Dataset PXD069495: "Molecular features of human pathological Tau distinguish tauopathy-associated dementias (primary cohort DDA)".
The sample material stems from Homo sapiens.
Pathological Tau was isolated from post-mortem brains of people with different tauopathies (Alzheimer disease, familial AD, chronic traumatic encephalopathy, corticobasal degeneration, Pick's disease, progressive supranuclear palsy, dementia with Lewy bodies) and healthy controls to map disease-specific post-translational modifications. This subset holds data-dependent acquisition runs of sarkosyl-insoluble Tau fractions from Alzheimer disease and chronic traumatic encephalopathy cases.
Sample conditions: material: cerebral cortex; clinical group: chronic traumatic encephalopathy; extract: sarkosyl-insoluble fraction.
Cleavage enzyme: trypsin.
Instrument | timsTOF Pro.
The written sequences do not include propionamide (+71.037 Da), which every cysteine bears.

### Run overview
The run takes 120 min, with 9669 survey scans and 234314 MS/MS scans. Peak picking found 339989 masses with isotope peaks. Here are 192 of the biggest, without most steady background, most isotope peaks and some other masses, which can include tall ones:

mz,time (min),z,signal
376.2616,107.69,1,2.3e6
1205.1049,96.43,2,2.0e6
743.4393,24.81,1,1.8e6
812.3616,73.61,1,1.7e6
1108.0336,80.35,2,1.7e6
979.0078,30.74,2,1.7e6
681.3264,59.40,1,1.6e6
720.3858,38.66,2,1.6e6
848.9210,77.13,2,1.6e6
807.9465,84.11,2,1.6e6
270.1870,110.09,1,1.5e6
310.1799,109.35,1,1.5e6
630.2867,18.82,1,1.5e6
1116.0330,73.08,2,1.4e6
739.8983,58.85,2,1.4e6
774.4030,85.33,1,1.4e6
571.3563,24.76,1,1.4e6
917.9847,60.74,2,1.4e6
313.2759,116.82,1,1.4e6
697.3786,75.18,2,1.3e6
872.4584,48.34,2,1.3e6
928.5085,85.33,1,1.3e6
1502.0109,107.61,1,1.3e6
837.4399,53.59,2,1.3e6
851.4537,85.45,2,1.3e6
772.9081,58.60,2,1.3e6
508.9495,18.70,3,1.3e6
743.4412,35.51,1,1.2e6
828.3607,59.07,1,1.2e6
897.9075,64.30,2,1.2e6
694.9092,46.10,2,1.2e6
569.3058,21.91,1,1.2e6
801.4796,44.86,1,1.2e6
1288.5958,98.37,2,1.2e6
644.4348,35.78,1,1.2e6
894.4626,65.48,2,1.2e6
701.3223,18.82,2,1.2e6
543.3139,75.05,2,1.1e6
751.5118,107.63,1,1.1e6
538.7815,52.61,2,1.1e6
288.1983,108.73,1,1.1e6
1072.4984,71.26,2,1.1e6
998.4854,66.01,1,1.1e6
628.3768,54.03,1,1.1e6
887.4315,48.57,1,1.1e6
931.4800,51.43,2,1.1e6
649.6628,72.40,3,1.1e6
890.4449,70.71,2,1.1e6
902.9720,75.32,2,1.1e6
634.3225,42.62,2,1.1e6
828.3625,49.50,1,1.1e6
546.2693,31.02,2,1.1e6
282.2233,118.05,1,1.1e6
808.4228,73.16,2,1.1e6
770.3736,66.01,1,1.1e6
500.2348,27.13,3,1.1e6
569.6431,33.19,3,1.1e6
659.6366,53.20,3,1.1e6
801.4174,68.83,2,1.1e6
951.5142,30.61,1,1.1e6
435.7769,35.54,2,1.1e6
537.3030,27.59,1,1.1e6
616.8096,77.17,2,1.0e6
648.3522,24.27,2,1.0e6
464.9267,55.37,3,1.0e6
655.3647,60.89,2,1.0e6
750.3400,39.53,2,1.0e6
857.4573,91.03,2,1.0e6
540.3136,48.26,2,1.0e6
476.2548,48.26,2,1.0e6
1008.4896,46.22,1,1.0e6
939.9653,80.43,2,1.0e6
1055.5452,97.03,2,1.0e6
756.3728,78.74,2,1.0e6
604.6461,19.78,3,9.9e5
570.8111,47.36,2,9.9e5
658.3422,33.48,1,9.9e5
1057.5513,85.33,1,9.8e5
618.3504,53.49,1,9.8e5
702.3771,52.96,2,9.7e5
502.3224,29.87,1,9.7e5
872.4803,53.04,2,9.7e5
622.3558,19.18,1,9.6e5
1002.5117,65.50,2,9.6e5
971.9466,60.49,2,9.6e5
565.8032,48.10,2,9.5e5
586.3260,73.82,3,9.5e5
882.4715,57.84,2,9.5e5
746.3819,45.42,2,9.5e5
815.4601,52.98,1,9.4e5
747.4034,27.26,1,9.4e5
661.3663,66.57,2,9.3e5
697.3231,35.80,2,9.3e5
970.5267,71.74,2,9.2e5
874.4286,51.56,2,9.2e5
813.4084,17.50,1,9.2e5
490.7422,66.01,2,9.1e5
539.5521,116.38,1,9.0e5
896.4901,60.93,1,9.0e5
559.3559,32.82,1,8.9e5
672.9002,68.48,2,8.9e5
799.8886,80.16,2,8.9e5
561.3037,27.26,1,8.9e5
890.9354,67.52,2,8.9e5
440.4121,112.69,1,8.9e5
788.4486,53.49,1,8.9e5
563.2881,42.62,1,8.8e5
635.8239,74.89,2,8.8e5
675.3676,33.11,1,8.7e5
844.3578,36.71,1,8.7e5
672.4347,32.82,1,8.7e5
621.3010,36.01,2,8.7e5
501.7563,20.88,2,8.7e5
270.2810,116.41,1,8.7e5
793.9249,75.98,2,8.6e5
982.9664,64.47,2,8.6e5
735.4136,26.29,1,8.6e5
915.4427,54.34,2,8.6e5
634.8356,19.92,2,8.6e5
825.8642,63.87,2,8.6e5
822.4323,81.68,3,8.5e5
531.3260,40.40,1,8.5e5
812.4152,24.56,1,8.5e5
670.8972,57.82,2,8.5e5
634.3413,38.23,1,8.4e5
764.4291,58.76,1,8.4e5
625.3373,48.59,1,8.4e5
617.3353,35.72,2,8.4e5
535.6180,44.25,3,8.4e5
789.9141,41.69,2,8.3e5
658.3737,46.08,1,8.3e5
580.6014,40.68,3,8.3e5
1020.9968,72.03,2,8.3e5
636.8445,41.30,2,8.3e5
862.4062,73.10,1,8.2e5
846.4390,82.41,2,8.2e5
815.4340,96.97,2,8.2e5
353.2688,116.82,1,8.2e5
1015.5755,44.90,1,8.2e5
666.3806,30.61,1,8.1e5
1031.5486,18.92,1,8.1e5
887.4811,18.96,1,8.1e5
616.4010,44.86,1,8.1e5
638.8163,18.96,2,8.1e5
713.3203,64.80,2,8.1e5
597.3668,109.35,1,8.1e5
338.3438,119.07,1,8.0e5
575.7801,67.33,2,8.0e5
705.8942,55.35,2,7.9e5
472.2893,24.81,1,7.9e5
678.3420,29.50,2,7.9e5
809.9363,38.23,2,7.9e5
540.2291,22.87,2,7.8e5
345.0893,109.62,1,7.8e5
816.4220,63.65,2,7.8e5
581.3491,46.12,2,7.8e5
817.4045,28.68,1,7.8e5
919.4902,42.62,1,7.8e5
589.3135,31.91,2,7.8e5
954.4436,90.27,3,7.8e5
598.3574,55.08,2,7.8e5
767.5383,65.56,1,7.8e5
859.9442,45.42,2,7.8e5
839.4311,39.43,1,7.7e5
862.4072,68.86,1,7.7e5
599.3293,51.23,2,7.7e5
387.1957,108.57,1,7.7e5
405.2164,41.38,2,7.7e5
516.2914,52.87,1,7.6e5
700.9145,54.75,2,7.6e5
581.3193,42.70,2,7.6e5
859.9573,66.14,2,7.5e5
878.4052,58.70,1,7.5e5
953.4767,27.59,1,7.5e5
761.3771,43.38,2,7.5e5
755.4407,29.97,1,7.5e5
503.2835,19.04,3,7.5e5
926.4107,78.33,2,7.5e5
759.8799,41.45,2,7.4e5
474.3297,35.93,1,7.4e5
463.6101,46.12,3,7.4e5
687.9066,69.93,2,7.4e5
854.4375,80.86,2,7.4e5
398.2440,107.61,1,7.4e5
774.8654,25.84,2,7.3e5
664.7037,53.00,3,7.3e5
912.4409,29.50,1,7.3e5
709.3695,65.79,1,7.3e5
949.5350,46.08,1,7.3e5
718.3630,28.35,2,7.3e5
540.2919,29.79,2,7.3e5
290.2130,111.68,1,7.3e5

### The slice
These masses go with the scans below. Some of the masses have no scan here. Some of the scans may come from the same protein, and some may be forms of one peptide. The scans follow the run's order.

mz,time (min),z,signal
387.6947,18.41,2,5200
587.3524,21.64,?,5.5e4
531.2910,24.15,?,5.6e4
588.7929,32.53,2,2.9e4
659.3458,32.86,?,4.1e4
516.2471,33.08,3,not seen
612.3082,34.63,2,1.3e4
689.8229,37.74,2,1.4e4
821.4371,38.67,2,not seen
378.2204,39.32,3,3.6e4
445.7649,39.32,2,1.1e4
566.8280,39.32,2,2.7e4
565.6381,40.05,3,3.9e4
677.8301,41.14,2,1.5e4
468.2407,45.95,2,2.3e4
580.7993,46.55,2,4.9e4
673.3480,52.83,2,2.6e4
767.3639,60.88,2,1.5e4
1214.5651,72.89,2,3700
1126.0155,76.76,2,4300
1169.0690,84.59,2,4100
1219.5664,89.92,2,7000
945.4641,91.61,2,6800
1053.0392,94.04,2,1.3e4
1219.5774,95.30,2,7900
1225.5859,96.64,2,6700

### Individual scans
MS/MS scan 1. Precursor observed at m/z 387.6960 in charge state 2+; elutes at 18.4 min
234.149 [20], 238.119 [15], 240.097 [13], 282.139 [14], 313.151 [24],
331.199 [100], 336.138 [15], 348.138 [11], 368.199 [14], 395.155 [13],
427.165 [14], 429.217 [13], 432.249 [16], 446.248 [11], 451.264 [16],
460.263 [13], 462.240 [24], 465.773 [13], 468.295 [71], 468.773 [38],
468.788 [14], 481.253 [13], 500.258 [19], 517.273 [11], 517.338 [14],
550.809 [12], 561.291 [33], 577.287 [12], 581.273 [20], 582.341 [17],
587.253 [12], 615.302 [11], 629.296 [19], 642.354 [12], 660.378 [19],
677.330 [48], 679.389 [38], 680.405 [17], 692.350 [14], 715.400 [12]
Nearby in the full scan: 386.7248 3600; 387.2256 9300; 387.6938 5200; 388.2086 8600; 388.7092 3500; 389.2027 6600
Fragment matches:
- y2 +SK, 234.149
- y3 +P, 331.199
- y4 +M, 462.240
- y6 +TN, 677.330
- b3 +PTN, 313.151
- b4-17, 427.165
Ranking:
- PTNMPSK (strong)
Source protein: Oligodendrocyte-myelin glycoprotein (OMG, P23515)

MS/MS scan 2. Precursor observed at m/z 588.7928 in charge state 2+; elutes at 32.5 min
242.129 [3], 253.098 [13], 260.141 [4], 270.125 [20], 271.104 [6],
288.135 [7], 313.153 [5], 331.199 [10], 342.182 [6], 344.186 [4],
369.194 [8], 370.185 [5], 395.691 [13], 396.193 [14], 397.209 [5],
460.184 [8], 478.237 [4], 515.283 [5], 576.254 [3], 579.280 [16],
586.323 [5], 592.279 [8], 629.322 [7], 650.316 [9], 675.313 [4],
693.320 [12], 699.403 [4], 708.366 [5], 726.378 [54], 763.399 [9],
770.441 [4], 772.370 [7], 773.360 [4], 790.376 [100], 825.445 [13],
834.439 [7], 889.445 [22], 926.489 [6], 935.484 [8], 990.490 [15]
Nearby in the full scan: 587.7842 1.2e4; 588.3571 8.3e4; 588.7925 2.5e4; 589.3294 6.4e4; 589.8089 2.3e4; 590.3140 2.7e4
Fragment matches:
- y3 +PSK, 331.199
- y4 +M(ox), 478.237
- y5 +N, 592.279
- y6 +T, 693.320
- y7 +P, 790.376
- y7^2, 395.691
- y8 +V, 889.445
- y9 +T, 990.490
- b2 +WT, 288.135
- y6-64, 629.322
- y6-18, 675.313
- y7-64, 726.378
- y7-18, 772.370
- y7-17, 773.360
- y8-64, 825.445
- y9-64, 926.489
- b2-18, 270.125
- b3-18, 369.194
- a2, 260.141
- internal PTN, 313.153
- internal PTNM(ox), 460.184
- y7^2 isotope, 396.193
Ranking:
- WTVPTNM(ox)PSK (very strong)
Source protein: Oligodendrocyte-myelin glycoprotein (OMG, P23515)

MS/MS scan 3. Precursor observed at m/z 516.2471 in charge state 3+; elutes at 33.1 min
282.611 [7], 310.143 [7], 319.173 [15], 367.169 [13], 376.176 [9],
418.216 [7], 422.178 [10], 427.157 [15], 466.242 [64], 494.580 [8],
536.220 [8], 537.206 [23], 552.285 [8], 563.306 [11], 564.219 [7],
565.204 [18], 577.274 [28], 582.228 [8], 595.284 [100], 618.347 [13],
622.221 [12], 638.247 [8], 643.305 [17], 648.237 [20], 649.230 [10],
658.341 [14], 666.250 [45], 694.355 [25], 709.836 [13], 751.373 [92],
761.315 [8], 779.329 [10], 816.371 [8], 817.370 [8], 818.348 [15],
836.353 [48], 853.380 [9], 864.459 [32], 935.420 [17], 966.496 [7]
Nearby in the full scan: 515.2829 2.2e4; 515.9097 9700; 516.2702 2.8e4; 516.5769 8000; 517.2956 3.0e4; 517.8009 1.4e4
Fragment matches:
- y3 +GSR, 319.173
- y4 +F, 466.242
- y5 +E, 595.284
- y6 +V, 694.355
- y7 +G, 751.373
- y8 +I, 864.459
- y13^2, 709.836
- b5, 582.228
- b8 +TIG, 853.380
- y5-18, 577.274
- b4-18, 427.157
- b5-18, 564.219
- b5-17, 565.204
- b5-18^2, 282.611
- b6-17, 666.250
- b7-17, 779.329
- b8-17, 836.353
- b9-17, 935.420
Ranking:
- QDSNHTIGVEFGSR (very strong)
Source protein: Ras-related protein Rab-4B (RAB4B, P61018)

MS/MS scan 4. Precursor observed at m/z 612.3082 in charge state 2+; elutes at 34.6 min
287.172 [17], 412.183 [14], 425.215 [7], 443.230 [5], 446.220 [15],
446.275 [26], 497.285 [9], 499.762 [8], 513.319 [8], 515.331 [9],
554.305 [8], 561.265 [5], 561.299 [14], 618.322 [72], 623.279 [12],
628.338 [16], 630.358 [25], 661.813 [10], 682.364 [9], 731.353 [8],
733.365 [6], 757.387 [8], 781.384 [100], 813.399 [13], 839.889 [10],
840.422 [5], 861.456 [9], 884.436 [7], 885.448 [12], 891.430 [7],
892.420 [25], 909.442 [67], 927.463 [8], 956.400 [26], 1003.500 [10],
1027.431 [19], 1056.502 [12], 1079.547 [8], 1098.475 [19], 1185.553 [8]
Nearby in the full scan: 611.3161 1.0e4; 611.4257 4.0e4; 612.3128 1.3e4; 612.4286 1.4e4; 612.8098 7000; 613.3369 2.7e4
Fragment matches:
- y4, 446.275
- y5 +D, 561.299
- y6 +G, 618.322
- y7 +Y, 781.384
- y8 +Q, 909.442
- y10 +GI, 1079.547
- b5, 443.230
- y8-18, 891.430
- y8-17, 892.420
- y8-18^2, 446.220
- b5-18, 425.215
Ranking:
- GSGIQYGDASLR (very strong)
Source protein: Ras-related protein Rab-4B (RAB4B, P61018)

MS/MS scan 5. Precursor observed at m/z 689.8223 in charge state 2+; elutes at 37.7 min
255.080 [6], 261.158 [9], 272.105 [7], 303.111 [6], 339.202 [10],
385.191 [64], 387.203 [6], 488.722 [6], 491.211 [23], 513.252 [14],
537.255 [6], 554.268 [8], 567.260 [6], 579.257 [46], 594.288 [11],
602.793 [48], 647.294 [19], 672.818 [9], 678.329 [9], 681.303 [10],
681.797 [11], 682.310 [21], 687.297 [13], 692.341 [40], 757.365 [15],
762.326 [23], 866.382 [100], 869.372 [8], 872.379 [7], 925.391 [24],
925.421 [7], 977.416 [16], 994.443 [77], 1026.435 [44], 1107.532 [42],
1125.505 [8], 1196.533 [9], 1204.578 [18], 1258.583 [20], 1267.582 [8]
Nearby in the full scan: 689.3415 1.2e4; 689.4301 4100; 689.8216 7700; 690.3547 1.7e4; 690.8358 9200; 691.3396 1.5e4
Fragment matches:
- y4, 579.257
- y5 +I, 692.341
- y6 +C, 866.382
- y7 +Q, 994.443
- y8 +L, 1107.532
- y8^2, 554.268
- y9 +P, 1204.578
- y9^2, 602.793
- b2 +CP, 272.105
- b3 +L, 385.191
- b4 +Q, 513.252
- b5 +C, 687.297
- y3-18, 387.203
- y7-17, 977.416
- y7-18^2, 488.722
- y9-17^2, 594.288
- prec-17^2, 681.303
- internal QC, 303.111
- internal PLQ, 339.202
Ranking:
- CPLQCICTER (very strong)
Source protein: Oligodendrocyte-myelin glycoprotein (OMG, P23515)

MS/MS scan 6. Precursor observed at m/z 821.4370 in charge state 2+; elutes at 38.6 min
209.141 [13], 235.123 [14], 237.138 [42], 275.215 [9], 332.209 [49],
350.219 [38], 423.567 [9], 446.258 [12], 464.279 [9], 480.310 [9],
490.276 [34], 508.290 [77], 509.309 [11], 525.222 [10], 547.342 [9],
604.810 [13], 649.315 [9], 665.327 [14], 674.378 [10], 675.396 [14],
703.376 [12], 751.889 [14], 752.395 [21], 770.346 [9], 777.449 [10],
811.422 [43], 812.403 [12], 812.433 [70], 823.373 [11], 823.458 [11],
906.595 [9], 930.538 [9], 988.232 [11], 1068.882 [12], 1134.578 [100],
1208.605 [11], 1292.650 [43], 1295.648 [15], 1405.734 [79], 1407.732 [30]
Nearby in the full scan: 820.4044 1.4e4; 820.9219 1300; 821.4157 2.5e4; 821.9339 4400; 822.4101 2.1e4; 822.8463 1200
Fragment matches:
- y5, 547.342
- y6 +Q, 675.396
- y10, 1134.578
- y12 +GT, 1292.650
- y13 +I, 1405.734
- y13^2, 703.376
- b2 +HV, 237.138
- b3 +I, 350.219
- b5 +GT, 508.290
- b11, 1208.605
- b11^2, 604.810
- b12 +S, 1295.648
- b3-18, 332.209
- b5-18, 490.276
- a2, 209.141
- prec-18^2, 812.433
Ranking:
- HVIGTPCSTQISSLK (very strong)
Source protein: Oligodendrocyte-myelin glycoprotein (OMG, P23515)

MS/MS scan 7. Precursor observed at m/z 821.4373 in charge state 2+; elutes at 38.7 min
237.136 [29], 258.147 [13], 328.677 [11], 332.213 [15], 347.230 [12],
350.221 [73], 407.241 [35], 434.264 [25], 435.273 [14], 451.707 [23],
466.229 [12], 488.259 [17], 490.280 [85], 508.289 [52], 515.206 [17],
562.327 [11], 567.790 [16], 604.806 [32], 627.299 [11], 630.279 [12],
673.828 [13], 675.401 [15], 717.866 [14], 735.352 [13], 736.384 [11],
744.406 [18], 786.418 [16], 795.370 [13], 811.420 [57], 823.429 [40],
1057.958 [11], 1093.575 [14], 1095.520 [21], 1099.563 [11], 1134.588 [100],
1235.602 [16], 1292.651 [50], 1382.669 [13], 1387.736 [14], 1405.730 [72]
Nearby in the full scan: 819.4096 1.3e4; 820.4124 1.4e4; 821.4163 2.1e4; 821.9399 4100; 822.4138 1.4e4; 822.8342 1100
The same precursor as scan 6 and at about the same time. Shared peaks include scan 6's b2, b3, b5, b11^2, y6, y10, y12 and y13.
Fragment matches:
- y3 +SLK, 347.230
- y4 +S, 434.264
- y6 +QI, 675.401
- y10, 1134.588
- y10^2, 567.790
- y12 +GT, 1292.651
- y13 +I, 1405.730
- b2 +HV, 237.136
- b3 +I, 350.221
- b4 +G, 407.241
- b5 +T, 508.289
- b10, 1095.520
- b11^2 +I, 604.806
- b13 +SS, 1382.669
- y13-18, 1387.736
- y14-17^2, 744.406
- b3-18, 332.213
- b5-18, 490.280
Ranking:
- HVIGTPCSTQISSLK (very strong)
Source protein: Oligodendrocyte-myelin glycoprotein (OMG, P23515)

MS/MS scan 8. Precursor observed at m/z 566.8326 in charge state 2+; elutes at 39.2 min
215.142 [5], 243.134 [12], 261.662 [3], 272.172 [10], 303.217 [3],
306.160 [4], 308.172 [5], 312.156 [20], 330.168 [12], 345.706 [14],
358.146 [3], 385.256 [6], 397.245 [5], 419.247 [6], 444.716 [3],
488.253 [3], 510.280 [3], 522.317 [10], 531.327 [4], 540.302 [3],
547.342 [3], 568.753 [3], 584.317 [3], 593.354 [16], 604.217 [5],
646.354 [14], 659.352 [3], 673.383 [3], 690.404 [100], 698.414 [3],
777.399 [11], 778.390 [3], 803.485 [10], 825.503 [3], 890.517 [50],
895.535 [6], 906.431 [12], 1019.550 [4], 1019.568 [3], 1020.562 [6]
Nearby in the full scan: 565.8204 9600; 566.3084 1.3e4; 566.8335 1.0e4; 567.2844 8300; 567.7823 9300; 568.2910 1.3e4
Fragment matches:
- y2 +PR, 272.172
- y3 +L, 385.256
- y4 +H, 522.317
- y5 +A, 593.354
- y6 +P, 690.404
- y6^2, 345.706
- y7 +L, 803.485
- y8 +S, 890.517
- y9 +E, 1019.568
- y9^2, 510.280
- b2 +LE, 243.134
- b3 +S, 330.168
- b5 +LP, 540.302
- y6-17, 673.383
- b3-18, 312.156
- a2, 215.142
Ranking:
- LESLPAHLPR (very strong)
Source protein: Oligodendrocyte-myelin glycoprotein (OMG, P23515)

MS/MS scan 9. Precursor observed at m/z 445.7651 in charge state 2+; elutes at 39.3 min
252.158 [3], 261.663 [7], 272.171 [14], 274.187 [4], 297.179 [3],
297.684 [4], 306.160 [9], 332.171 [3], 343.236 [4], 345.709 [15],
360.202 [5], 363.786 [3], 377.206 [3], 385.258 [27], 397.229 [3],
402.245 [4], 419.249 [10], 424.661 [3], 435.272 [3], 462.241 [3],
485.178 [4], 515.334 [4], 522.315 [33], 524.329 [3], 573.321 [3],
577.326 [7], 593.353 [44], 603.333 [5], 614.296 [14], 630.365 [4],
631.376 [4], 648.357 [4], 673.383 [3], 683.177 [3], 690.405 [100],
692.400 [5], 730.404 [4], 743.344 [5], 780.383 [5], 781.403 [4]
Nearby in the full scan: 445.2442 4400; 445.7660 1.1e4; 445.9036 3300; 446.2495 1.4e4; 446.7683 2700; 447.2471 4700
Compared with scan 8, the neutral mass is about 242.13 Da lighter. The two peak together, so the shorter may have broken off the longer in the ion source. Recurring here: scan 8's y2, y3, y4, y5, y6 and y6^2.
Fragment matches:
- y2 +PR, 272.171
- y3 +L, 385.258
- y4 +H, 522.315
- y4^2, 261.663
- y5 +A, 593.353
- y5^2, 297.179
- y6 +P, 690.405
- y6^2, 345.709
- y7^2 +L, 402.245
- y6-17, 673.383
Ranking:
- SLPAHLPR (very strong)
Source protein: Oligodendrocyte-myelin glycoprotein (OMG, P23515)

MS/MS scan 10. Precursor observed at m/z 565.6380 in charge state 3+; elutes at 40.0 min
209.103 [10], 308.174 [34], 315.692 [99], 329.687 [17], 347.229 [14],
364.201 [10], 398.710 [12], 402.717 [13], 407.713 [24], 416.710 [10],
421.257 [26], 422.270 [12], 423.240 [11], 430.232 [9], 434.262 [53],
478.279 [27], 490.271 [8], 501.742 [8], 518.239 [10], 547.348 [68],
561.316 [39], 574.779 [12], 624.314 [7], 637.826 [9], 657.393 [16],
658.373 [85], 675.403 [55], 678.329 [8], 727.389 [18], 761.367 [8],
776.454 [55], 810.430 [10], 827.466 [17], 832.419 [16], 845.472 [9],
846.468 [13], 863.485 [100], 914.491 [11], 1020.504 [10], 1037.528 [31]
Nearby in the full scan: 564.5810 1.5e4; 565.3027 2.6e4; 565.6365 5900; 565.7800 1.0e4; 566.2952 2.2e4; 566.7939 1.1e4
Against scan 7, the neutral mass is about 53.03 Da heavier. Recurring here: scan 7's y3, y4 and y6. Shifted by that mass: that scan's b5 to 561.316 (b6 here).
Fragment matches:
- y3 +SLK, 347.229
- y4 +S, 434.262
- y5 +I, 547.348
- y6 +Q, 675.403
- y7 +T, 776.454
- y8 +S, 863.485
- y9 +C, 1037.528
- y12^2 +GT(-h2o)P, 637.826
- b2 +AH, 209.103
- b3 +V, 308.174
- b4 +I, 421.257
- b5 +G, 478.279
- b6 +T(-h2o), 561.316
- b7 +P, 658.373
- b7^2, 329.687
- b8 +C, 832.419
- b8^2, 416.710
- b10 +ST, 1020.504
- b11^2 +Q, 574.779
- y6-18, 657.393
- y8-18, 845.472
- y8-17, 846.468
- y8-18^2, 423.240
- b10-18^2, 501.742
- internal STQI, 430.232
Ranking:
- AHVIGT(-h2o)PCSTQISSLK (strong)
Source protein: Oligodendrocyte-myelin glycoprotein (OMG, P23515)

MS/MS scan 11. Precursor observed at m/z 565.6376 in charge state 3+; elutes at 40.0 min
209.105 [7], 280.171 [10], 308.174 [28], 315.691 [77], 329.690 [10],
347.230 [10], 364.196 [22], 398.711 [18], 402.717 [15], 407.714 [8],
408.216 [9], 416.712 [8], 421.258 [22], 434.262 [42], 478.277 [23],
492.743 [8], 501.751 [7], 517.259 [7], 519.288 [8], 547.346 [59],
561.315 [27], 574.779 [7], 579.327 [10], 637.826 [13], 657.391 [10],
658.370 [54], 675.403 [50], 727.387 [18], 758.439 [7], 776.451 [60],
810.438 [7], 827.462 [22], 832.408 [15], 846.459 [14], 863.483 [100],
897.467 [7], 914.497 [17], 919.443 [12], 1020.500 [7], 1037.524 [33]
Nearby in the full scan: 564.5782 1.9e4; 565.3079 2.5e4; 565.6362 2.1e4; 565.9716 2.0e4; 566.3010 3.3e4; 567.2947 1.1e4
Same precursor as scan 10 and at about the same time. Shared peaks include that scan's y3, y4, y5, y6, y7, y8, y9 and y12^2.
Fragment matches:
- y3 +SLK, 347.230
- y4 +S, 434.262
- y5 +I, 547.346
- y6 +Q, 675.403
- y7 +T, 776.451
- y8 +S, 863.483
- y9 +C, 1037.524
- y12^2 +GT(-h2o)P, 637.826
- b2 +AH, 209.105
- b3 +V, 308.174
- b4 +I, 421.258
- b5 +G, 478.277
- b6 +T(-h2o), 561.315
- b7 +P, 658.370
- b7^2, 329.690
- b8 +C, 832.408
- b8^2, 416.712
- b9 +S, 919.443
- b10 +T, 1020.500
- b11^2 +Q, 574.779
- y6-18, 657.391
- y7-18, 758.439
- y8-17, 846.459
- b10-18^2, 501.751
Ranking:
- AHVIGT(-h2o)PCSTQISSLK (moderate)
Source protein: Oligodendrocyte-myelin glycoprotein (OMG, P23515), if the peptide is right

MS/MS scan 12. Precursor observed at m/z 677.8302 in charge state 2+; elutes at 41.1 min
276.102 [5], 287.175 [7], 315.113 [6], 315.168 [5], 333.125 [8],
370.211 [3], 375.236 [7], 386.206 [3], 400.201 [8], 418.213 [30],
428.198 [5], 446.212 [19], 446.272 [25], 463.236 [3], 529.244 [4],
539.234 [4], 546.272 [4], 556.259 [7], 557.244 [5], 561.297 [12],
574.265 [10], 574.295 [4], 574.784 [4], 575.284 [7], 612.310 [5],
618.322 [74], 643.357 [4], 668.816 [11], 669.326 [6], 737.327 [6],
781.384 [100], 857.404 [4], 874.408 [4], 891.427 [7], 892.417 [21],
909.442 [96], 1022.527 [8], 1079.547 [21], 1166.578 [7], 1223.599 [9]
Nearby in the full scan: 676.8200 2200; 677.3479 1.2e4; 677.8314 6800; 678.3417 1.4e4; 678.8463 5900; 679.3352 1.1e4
Against scan 4, this peptide measures about 131.04 Da heavier. The peaks in common include scan 4's y4, y5, y6, y7, y8 and y10. Shifted by that mass: that scan's b5 to 574.265 (b6 here).
Fragment matches:
- y3 +SLR, 375.236
- y4 +A, 446.272
- y5 +D, 561.297
- y6 +G, 618.322
- y7 +Y, 781.384
- y8 +Q, 909.442
- y9 +I, 1022.527
- y10 +G, 1079.547
- y11 +S, 1166.578
- y12 +G, 1223.599
- y12^2, 612.310
- b3 +MGS, 276.102
- b4 +G, 333.125
- b5 +I, 446.212
- b6 +Q, 574.265
- b7 +Y, 737.327
- y8-18, 891.427
- y8-17, 892.417
- y11-18^2, 574.784
- y11-17^2, 575.284
- b4-18, 315.113
- b5-18, 428.198
- b6-18, 556.259
- b6-17, 557.244
- a5, 418.213
- a6, 546.272
- prec-18^2, 668.816
- internal GSGI, 315.168
- internal SGIQ, 386.206
Ranking:
- MGSGIQYGDASLR (very strong)
Source protein: Ras-related protein Rab-4B (RAB4B, P61018)

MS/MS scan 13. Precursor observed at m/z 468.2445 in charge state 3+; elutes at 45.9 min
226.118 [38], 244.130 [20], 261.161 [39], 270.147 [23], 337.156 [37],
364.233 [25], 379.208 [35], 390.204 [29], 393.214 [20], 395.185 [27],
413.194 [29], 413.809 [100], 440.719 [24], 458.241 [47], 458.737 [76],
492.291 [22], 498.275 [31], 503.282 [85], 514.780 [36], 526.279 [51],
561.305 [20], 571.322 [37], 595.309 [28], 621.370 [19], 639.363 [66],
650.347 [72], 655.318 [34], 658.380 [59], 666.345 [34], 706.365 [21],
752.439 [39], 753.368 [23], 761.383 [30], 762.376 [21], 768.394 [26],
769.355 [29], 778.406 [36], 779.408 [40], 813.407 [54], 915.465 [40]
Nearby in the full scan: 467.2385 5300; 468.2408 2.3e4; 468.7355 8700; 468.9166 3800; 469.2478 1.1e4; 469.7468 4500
Fragment matches:
- y2 +NK, 261.161
- y3 +E, 390.204
- y4 +I, 503.282
- y5 +F, 650.347
- y6 +Q, 778.406
- y7 +H, 915.465
- y7^2, 458.241
- y8^2 +L, 514.780
- y9^2 +L, 571.322
- b6, 753.368
- y2-17, 244.130
- y6-17, 761.383
- internal LLH, 364.233
- internal LHQ, 379.208
- internal HQF, 413.194
- internal LLHQ, 492.291
- internal LHQF, 526.279
Ranking:
- SCLLHQFIENK (very strong)
Source protein: Ras-related protein Rab-4B (RAB4B, P61018)

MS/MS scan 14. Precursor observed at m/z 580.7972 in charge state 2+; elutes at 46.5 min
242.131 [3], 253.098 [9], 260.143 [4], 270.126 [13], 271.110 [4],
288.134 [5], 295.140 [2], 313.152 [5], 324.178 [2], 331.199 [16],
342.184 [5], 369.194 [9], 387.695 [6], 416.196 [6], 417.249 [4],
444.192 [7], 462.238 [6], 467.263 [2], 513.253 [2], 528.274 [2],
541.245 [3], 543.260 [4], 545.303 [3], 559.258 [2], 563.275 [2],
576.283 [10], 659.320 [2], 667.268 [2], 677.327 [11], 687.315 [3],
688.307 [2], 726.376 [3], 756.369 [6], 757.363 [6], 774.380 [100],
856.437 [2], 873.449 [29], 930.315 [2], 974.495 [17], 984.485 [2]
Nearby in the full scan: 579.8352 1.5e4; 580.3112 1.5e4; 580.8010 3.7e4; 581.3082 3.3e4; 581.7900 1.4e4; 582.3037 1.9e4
Against scan 2, this peptide measures about 15.99 Da lighter. The peaks in common include that scan's b2 and y3. Shifted by that mass, divided by the ion's charge: scan 2's y4 to 462.238, y5 to 576.283, y6 to 677.327, y7 to 774.380, y7^2 to 387.695.
Fragment matches:
- y3 +PSK, 331.199
- y4 +M, 462.238
- y5 +N, 576.283
- y6 +T, 677.327
- y7 +P, 774.380
- y7^2, 387.695
- y8 +V, 873.449
- y9 +T, 974.495
- b2 +WT, 288.134
- y5-17, 559.258
- y6-18, 659.320
- y7-18, 756.369
- b2-18, 270.126
- b3-18, 369.194
- internal PTN-18, 295.140
- internal PTN, 313.152
- internal PTNM, 444.192
- internal PTNMP, 541.245
Ranking:
- WTVPTNMPSK (very strong)
Source protein: Oligodendrocyte-myelin glycoprotein (OMG, P23515)

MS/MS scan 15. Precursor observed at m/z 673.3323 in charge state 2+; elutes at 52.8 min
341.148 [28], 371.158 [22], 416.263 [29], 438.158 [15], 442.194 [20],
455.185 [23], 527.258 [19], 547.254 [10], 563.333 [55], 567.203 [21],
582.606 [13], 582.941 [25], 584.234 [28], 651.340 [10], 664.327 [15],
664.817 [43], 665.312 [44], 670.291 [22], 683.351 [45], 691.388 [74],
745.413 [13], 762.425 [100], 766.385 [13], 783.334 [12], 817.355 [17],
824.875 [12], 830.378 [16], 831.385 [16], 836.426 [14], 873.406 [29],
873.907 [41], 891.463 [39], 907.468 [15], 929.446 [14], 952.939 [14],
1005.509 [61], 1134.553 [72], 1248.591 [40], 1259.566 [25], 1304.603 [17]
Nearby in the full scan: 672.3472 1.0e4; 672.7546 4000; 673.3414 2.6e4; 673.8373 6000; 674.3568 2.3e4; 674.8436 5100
Fragment matches:
- y3 +QIR, 416.263
- y4 +F, 563.333
- y5 +Q, 691.388
- y6 +A, 762.425
- y7 +E, 891.463
- y8 +N, 1005.509
- y9 +E, 1134.553
- y10 +N, 1248.591
- b3 +PNE, 341.148
- b4 +N, 455.185
- b5 +E, 584.234
- b7 +AQ, 783.334
- y6-17, 745.413
- b4-17, 438.158
- b5-17, 567.203
- prec-18^2, 664.327
- prec-17^2, 664.817
Ranking:
- PNENEAQFQIR (very strong)
Source protein: AP-1 complex subunit beta-1 (AP1B1, Q10567)

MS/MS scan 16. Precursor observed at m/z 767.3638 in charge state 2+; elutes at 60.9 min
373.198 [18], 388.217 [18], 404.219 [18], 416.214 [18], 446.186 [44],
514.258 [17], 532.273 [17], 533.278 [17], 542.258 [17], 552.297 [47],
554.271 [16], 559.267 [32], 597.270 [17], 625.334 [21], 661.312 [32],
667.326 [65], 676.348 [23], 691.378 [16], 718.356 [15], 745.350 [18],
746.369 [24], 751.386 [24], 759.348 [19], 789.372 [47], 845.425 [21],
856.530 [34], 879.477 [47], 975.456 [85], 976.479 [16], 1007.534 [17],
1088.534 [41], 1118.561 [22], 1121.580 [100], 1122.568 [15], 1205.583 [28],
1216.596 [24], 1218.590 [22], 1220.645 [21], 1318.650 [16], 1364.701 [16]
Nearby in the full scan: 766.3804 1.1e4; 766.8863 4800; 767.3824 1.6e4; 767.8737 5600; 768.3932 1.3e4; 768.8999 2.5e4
Fragment matches:
- y4, 404.219
- y5 +Q, 532.273
- y6 +E, 661.312
- y7 +Q, 789.372
- y8 +W, 975.456
- y9 +L, 1088.534
- y10 +Q, 1216.596
- b3 +WMQ, 446.186
- b4 +L, 559.267
- b5 +W, 745.350
- y5-18, 514.258
Ranking:
- WMQLWQEQGEAK (very strong)
Source protein: NT-3 growth factor receptor (NTRK3, Q16288)

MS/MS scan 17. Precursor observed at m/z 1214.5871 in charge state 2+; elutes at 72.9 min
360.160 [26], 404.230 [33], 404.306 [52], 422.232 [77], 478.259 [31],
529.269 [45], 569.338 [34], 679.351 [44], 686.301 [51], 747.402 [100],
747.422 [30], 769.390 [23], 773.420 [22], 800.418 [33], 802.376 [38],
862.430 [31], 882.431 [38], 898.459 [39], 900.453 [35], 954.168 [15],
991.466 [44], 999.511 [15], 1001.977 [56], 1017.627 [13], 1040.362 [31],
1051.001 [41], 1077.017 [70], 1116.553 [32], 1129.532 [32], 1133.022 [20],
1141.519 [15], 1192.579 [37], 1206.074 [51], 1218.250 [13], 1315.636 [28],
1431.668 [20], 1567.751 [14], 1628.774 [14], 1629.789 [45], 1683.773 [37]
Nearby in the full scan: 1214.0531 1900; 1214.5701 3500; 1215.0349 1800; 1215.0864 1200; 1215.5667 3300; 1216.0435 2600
Fragment matches:
- y3 +QFK, 422.232
- y6 +PEV, 747.402
- y7 +D, 862.430
- y8 +E, 991.466
- y18^2, 1051.001
- b8, 900.453
- b9 +V, 999.511
- b20^2, 1141.519
- b8-18, 882.431
- b20-17^2, 1133.022
- prec-17^2, 1206.074
Ranking:
- TPEVTCVVVDVSHEDPEVQFK (strong)
Source protein: Immunoglobulin heavy constant gamma 3 (IGHG3, P01860)

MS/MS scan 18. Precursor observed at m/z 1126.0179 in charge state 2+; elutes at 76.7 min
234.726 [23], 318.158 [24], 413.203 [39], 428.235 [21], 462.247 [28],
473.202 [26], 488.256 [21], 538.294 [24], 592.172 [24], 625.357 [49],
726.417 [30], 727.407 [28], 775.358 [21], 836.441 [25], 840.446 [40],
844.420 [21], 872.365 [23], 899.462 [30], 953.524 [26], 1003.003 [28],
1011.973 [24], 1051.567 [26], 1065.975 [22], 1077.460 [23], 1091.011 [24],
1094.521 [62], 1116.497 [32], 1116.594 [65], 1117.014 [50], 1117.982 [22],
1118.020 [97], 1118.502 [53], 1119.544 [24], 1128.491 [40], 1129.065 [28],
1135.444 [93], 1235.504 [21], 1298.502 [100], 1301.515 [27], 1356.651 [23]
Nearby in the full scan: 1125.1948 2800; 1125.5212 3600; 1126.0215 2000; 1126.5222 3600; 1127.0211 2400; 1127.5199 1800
Fragment matches:
- y8, 1135.444
- y9 +Y, 1298.502
- b6, 625.357
- b8 +TN, 840.446
- b9 +L, 953.524
- b10 +Y, 1116.594
- prec-18^2, 1117.014
- internal PSVE, 413.203
Ranking:
- VPSVELTNLYPYCDYEM(ox)K (strong)
Source protein: Integrin beta-4 (ITGB4, P16144)

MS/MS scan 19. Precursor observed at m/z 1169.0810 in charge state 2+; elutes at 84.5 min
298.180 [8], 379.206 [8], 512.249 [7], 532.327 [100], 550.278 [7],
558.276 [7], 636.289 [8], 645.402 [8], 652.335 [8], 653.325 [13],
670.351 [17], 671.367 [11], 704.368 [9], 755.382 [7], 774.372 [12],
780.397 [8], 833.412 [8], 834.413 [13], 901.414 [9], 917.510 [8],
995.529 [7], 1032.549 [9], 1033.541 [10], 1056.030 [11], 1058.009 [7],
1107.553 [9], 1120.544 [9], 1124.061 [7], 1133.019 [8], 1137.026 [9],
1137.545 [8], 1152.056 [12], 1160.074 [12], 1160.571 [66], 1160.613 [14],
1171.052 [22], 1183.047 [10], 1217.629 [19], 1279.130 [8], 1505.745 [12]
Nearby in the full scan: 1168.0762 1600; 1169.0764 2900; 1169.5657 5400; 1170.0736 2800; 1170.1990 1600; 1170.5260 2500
Fragment matches:
- y4, 532.327
- y5 +L, 645.402
- y8 +GSQ, 917.510
- y9 +D, 1032.549
- y11 +NA, 1217.629
- y14^2 +YCI, 834.413
- b6, 670.351
- b7 +Y, 833.412
- b9 +CI, 1120.544
- b6-18, 652.335
- b6-17, 653.325
- prec-18^2, 1160.074
- prec-17^2, 1160.571
Ranking:
- LNSQNLYCINADGSQLPLFR (strong)
Source protein: NT-3 growth factor receptor (NTRK3, Q16288)

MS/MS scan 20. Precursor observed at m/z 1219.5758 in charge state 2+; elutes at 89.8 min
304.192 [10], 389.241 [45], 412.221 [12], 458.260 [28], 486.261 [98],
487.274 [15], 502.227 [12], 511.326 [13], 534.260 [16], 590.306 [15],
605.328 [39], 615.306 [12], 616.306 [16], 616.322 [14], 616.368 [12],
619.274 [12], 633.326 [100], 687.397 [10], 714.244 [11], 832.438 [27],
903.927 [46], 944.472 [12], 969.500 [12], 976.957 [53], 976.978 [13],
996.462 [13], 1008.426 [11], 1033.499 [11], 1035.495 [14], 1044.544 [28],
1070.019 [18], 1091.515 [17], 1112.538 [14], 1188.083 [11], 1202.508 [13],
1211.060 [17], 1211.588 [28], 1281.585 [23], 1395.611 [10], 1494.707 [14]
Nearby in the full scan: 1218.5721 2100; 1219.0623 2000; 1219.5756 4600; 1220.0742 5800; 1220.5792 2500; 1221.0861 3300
Fragment matches:
- y3 +ELK, 389.241
- y5 +NL, 616.368
- y7 +TD, 832.438
- y10 +CM(ox)Q, 1281.585
- y11 +N, 1395.611
- y12 +V, 1494.707
- y16^2, 976.957
- y17^2 +L, 1033.499
- y19^2 +SA, 1112.538
- b5, 486.261
- b6 +F, 633.326
- b9 +PDV, 944.472
- b6-18, 615.306
- a5, 458.260
- a6, 605.328
- prec-17^2, 1211.060
Ranking:
- DVSALFPDVVNCM(ox)QTDNLELK (very strong)
Source protein: AP-1 complex subunit beta-1 (AP1B1, Q10567)

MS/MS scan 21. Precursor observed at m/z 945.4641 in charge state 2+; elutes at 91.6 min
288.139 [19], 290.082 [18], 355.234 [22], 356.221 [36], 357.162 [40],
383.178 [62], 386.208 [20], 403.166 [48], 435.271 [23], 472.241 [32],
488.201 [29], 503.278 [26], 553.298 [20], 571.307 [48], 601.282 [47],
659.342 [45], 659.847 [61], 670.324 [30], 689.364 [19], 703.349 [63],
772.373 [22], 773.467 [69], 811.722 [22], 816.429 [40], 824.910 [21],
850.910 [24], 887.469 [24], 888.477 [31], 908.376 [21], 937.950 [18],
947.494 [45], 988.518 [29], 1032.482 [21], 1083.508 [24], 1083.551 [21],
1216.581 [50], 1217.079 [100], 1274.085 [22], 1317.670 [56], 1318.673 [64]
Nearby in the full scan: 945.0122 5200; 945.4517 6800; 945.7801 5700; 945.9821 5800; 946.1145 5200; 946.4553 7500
Fragment matches:
- y3 +IFR, 435.271
- y6 +PLQ, 773.467
- y7 +C, 947.494
- b3 +EII, 356.221
Ranking:
- EIILDDDECPLQIFR (strong)
Source protein: Afadin (AFDN, P55196)

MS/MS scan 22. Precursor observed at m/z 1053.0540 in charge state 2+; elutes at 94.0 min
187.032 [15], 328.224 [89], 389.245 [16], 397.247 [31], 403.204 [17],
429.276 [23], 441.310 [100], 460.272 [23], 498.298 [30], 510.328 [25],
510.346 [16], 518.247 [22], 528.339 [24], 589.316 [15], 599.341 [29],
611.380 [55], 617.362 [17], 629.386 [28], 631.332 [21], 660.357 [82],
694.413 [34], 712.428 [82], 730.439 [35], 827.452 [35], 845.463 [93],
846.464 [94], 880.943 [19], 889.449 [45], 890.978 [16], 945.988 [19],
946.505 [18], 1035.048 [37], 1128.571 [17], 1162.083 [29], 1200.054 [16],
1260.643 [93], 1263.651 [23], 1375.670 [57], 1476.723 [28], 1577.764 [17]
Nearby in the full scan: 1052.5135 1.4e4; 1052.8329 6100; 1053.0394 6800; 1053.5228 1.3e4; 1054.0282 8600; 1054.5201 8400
Fragment matches:
- y3 +LEK, 389.245
- y4 +A, 460.272
- y5 +E, 589.316
- y6 +A, 660.357
- y12, 1260.643
- y13 +D, 1375.670
- y14 +T, 1476.723
- y15 +T, 1577.764
- y17^2 +LS, 889.449
- y18^2 +L, 945.988
- b3 +TIL, 328.224
- b4 +L, 441.310
- b5 +S, 528.339
- b6 +T, 629.386
- b7 +T, 730.439
- b8 +D, 845.463
- b11 +PAD, 1128.571
- y17-17^2, 880.943
- b5-18, 510.328
- b6-18, 611.380
- b7-18, 712.428
- b8-18, 827.452
- b8 isotope, 846.464
Ranking:
- TILLSTTDPADFAVAEALEK (very strong)
Source protein: Afadin (AFDN, P55196)

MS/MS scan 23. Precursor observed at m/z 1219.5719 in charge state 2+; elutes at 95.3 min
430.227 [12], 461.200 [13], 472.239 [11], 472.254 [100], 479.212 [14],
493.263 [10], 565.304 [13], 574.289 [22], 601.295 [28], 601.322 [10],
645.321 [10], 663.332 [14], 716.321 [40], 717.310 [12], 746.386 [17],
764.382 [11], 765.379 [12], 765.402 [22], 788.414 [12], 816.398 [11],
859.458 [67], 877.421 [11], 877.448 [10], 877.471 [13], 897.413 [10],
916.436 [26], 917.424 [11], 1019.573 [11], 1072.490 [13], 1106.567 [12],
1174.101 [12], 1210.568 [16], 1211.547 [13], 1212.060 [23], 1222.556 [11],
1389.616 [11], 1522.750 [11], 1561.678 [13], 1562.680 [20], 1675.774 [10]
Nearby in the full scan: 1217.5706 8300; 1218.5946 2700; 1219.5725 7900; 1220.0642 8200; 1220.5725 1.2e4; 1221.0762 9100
Fragment matches:
- y4, 472.254
- y5 +E, 601.295
- y6 +D, 716.321
- y8 +SL, 916.436
- y13, 1561.678
- b4, 479.212
- b6 +IA, 663.332
- b7 +T, 764.382
- b8 +L, 877.471
- b4-18, 461.200
- b5-18, 574.289
- b6-18, 645.321
- b8-18, 859.458
- prec-18^2, 1210.568
- y13 isotope, 1562.680
Ranking:
- YESVIATLCENLDSLDEPEAR (strong)
Source protein: AP-1 complex subunit beta-1 (AP1B1, Q10567)

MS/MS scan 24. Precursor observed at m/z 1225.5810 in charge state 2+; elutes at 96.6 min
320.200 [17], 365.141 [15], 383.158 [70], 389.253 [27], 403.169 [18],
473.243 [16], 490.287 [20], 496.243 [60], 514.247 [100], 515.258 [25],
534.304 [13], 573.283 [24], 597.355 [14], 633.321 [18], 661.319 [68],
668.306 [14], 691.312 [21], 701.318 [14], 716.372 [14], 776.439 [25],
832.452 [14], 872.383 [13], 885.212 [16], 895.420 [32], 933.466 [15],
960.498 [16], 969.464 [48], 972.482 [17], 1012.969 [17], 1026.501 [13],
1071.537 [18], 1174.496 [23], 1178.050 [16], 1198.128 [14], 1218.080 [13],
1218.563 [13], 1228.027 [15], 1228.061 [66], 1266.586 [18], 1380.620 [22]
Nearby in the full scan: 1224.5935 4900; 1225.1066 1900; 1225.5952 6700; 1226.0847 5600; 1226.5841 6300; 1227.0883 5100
Fragment matches:
- y7, 832.452
- y8 +Q, 960.498
- y15^2, 895.420
- b5, 514.247
- b6 +F, 661.319
- b9 +PDV, 972.482
- b10 +V, 1071.537
- b4-18, 383.158
- b5-18, 496.243
- a6, 633.321
- internal LFPD, 473.243
Ranking:
- (fo)-DVSALFPDVVNCMQTDNLELK (very weak)
- DVS(fo)ALFPDVVNCMQTDNLELK (very weak)
Source protein: AP-1 complex subunit beta-1 (AP1B1, Q10567), if the peptide is right

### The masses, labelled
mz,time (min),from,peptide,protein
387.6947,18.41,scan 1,PTNMPSK,OMG
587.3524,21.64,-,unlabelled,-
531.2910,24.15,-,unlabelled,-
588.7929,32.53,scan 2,WTVPTNM(ox)PSK,OMG
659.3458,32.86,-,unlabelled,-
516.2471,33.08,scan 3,QDSNHTIGVEFGSR,RAB4B
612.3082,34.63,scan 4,GSGIQYGDASLR,RAB4B
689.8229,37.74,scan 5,CPLQCICTER,OMG
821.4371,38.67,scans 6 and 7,HVIGTPCSTQISSLK,OMG
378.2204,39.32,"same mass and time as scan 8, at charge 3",LESLPAHLPR,OMG
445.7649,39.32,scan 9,SLPAHLPR,OMG
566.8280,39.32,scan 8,LESLPAHLPR,OMG
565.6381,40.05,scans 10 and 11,AHVIGT(-h2o)PCSTQISSLK,OMG
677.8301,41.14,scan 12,MGSGIQYGDASLR,RAB4B
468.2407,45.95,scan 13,SCLLHQFIENK,RAB4B
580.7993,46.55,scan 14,WTVPTNMPSK,OMG
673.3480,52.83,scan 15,PNENEAQFQIR,AP1B1
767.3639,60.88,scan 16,WMQLWQEQGEAK,NTRK3
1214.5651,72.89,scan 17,TPEVTCVVVDVSHEDPEVQFK,IGHG3
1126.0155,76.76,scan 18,VPSVELTNLYPYCDYEM(ox)K,ITGB4
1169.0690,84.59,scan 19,LNSQNLYCINADGSQLPLFR,NTRK3
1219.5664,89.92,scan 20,DVSALFPDVVNCM(ox)QTDNLELK,AP1B1
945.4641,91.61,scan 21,EIILDDDECPLQIFR,AFDN
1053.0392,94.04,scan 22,TILLSTTDPADFAVAEALEK,AFDN
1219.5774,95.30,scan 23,YESVIATLCENLDSLDEPEAR,AP1B1
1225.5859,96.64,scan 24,(fo)-DVSALFPDVVNCMQTDNLELK (only a guess),"AP1B1, if the peptide is right"

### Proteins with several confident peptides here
- Scans 1, 2, 5, 6, 7, 8, 9, 10 and 14: 7 peptides of Oligodendrocyte-myelin glycoprotein (OMG, P23515). These scans cover residues 26-35, 90-99, 159-168 and 247-262 of its 440 residues. Scan 11 may belong here too.
- Scans 3, 4, 12 and 13: 4 peptides of Ras-related protein Rab-4B (RAB4B, P61018). These scans cover residues 22-32, 35-48 and 183-195 of its 213 residues.
- Scans 15, 20 and 23: 3 peptides of AP-1 complex subunit beta-1 (AP1B1, Q10567). These scans cover residues 46-66, 425-445 and 854-864 of its 949 residues. Scan 24 may belong here too.
- Scans 16 and 19: 2 peptides of NT-3 growth factor receptor (NTRK3, Q16288). These scans cover residues 170-201 of its 839 residues.
- Scans 21 and 22: 2 peptides of Afadin (AFDN, P55196). These scans cover residues 265-284 and 316-330 of its 1824 residues.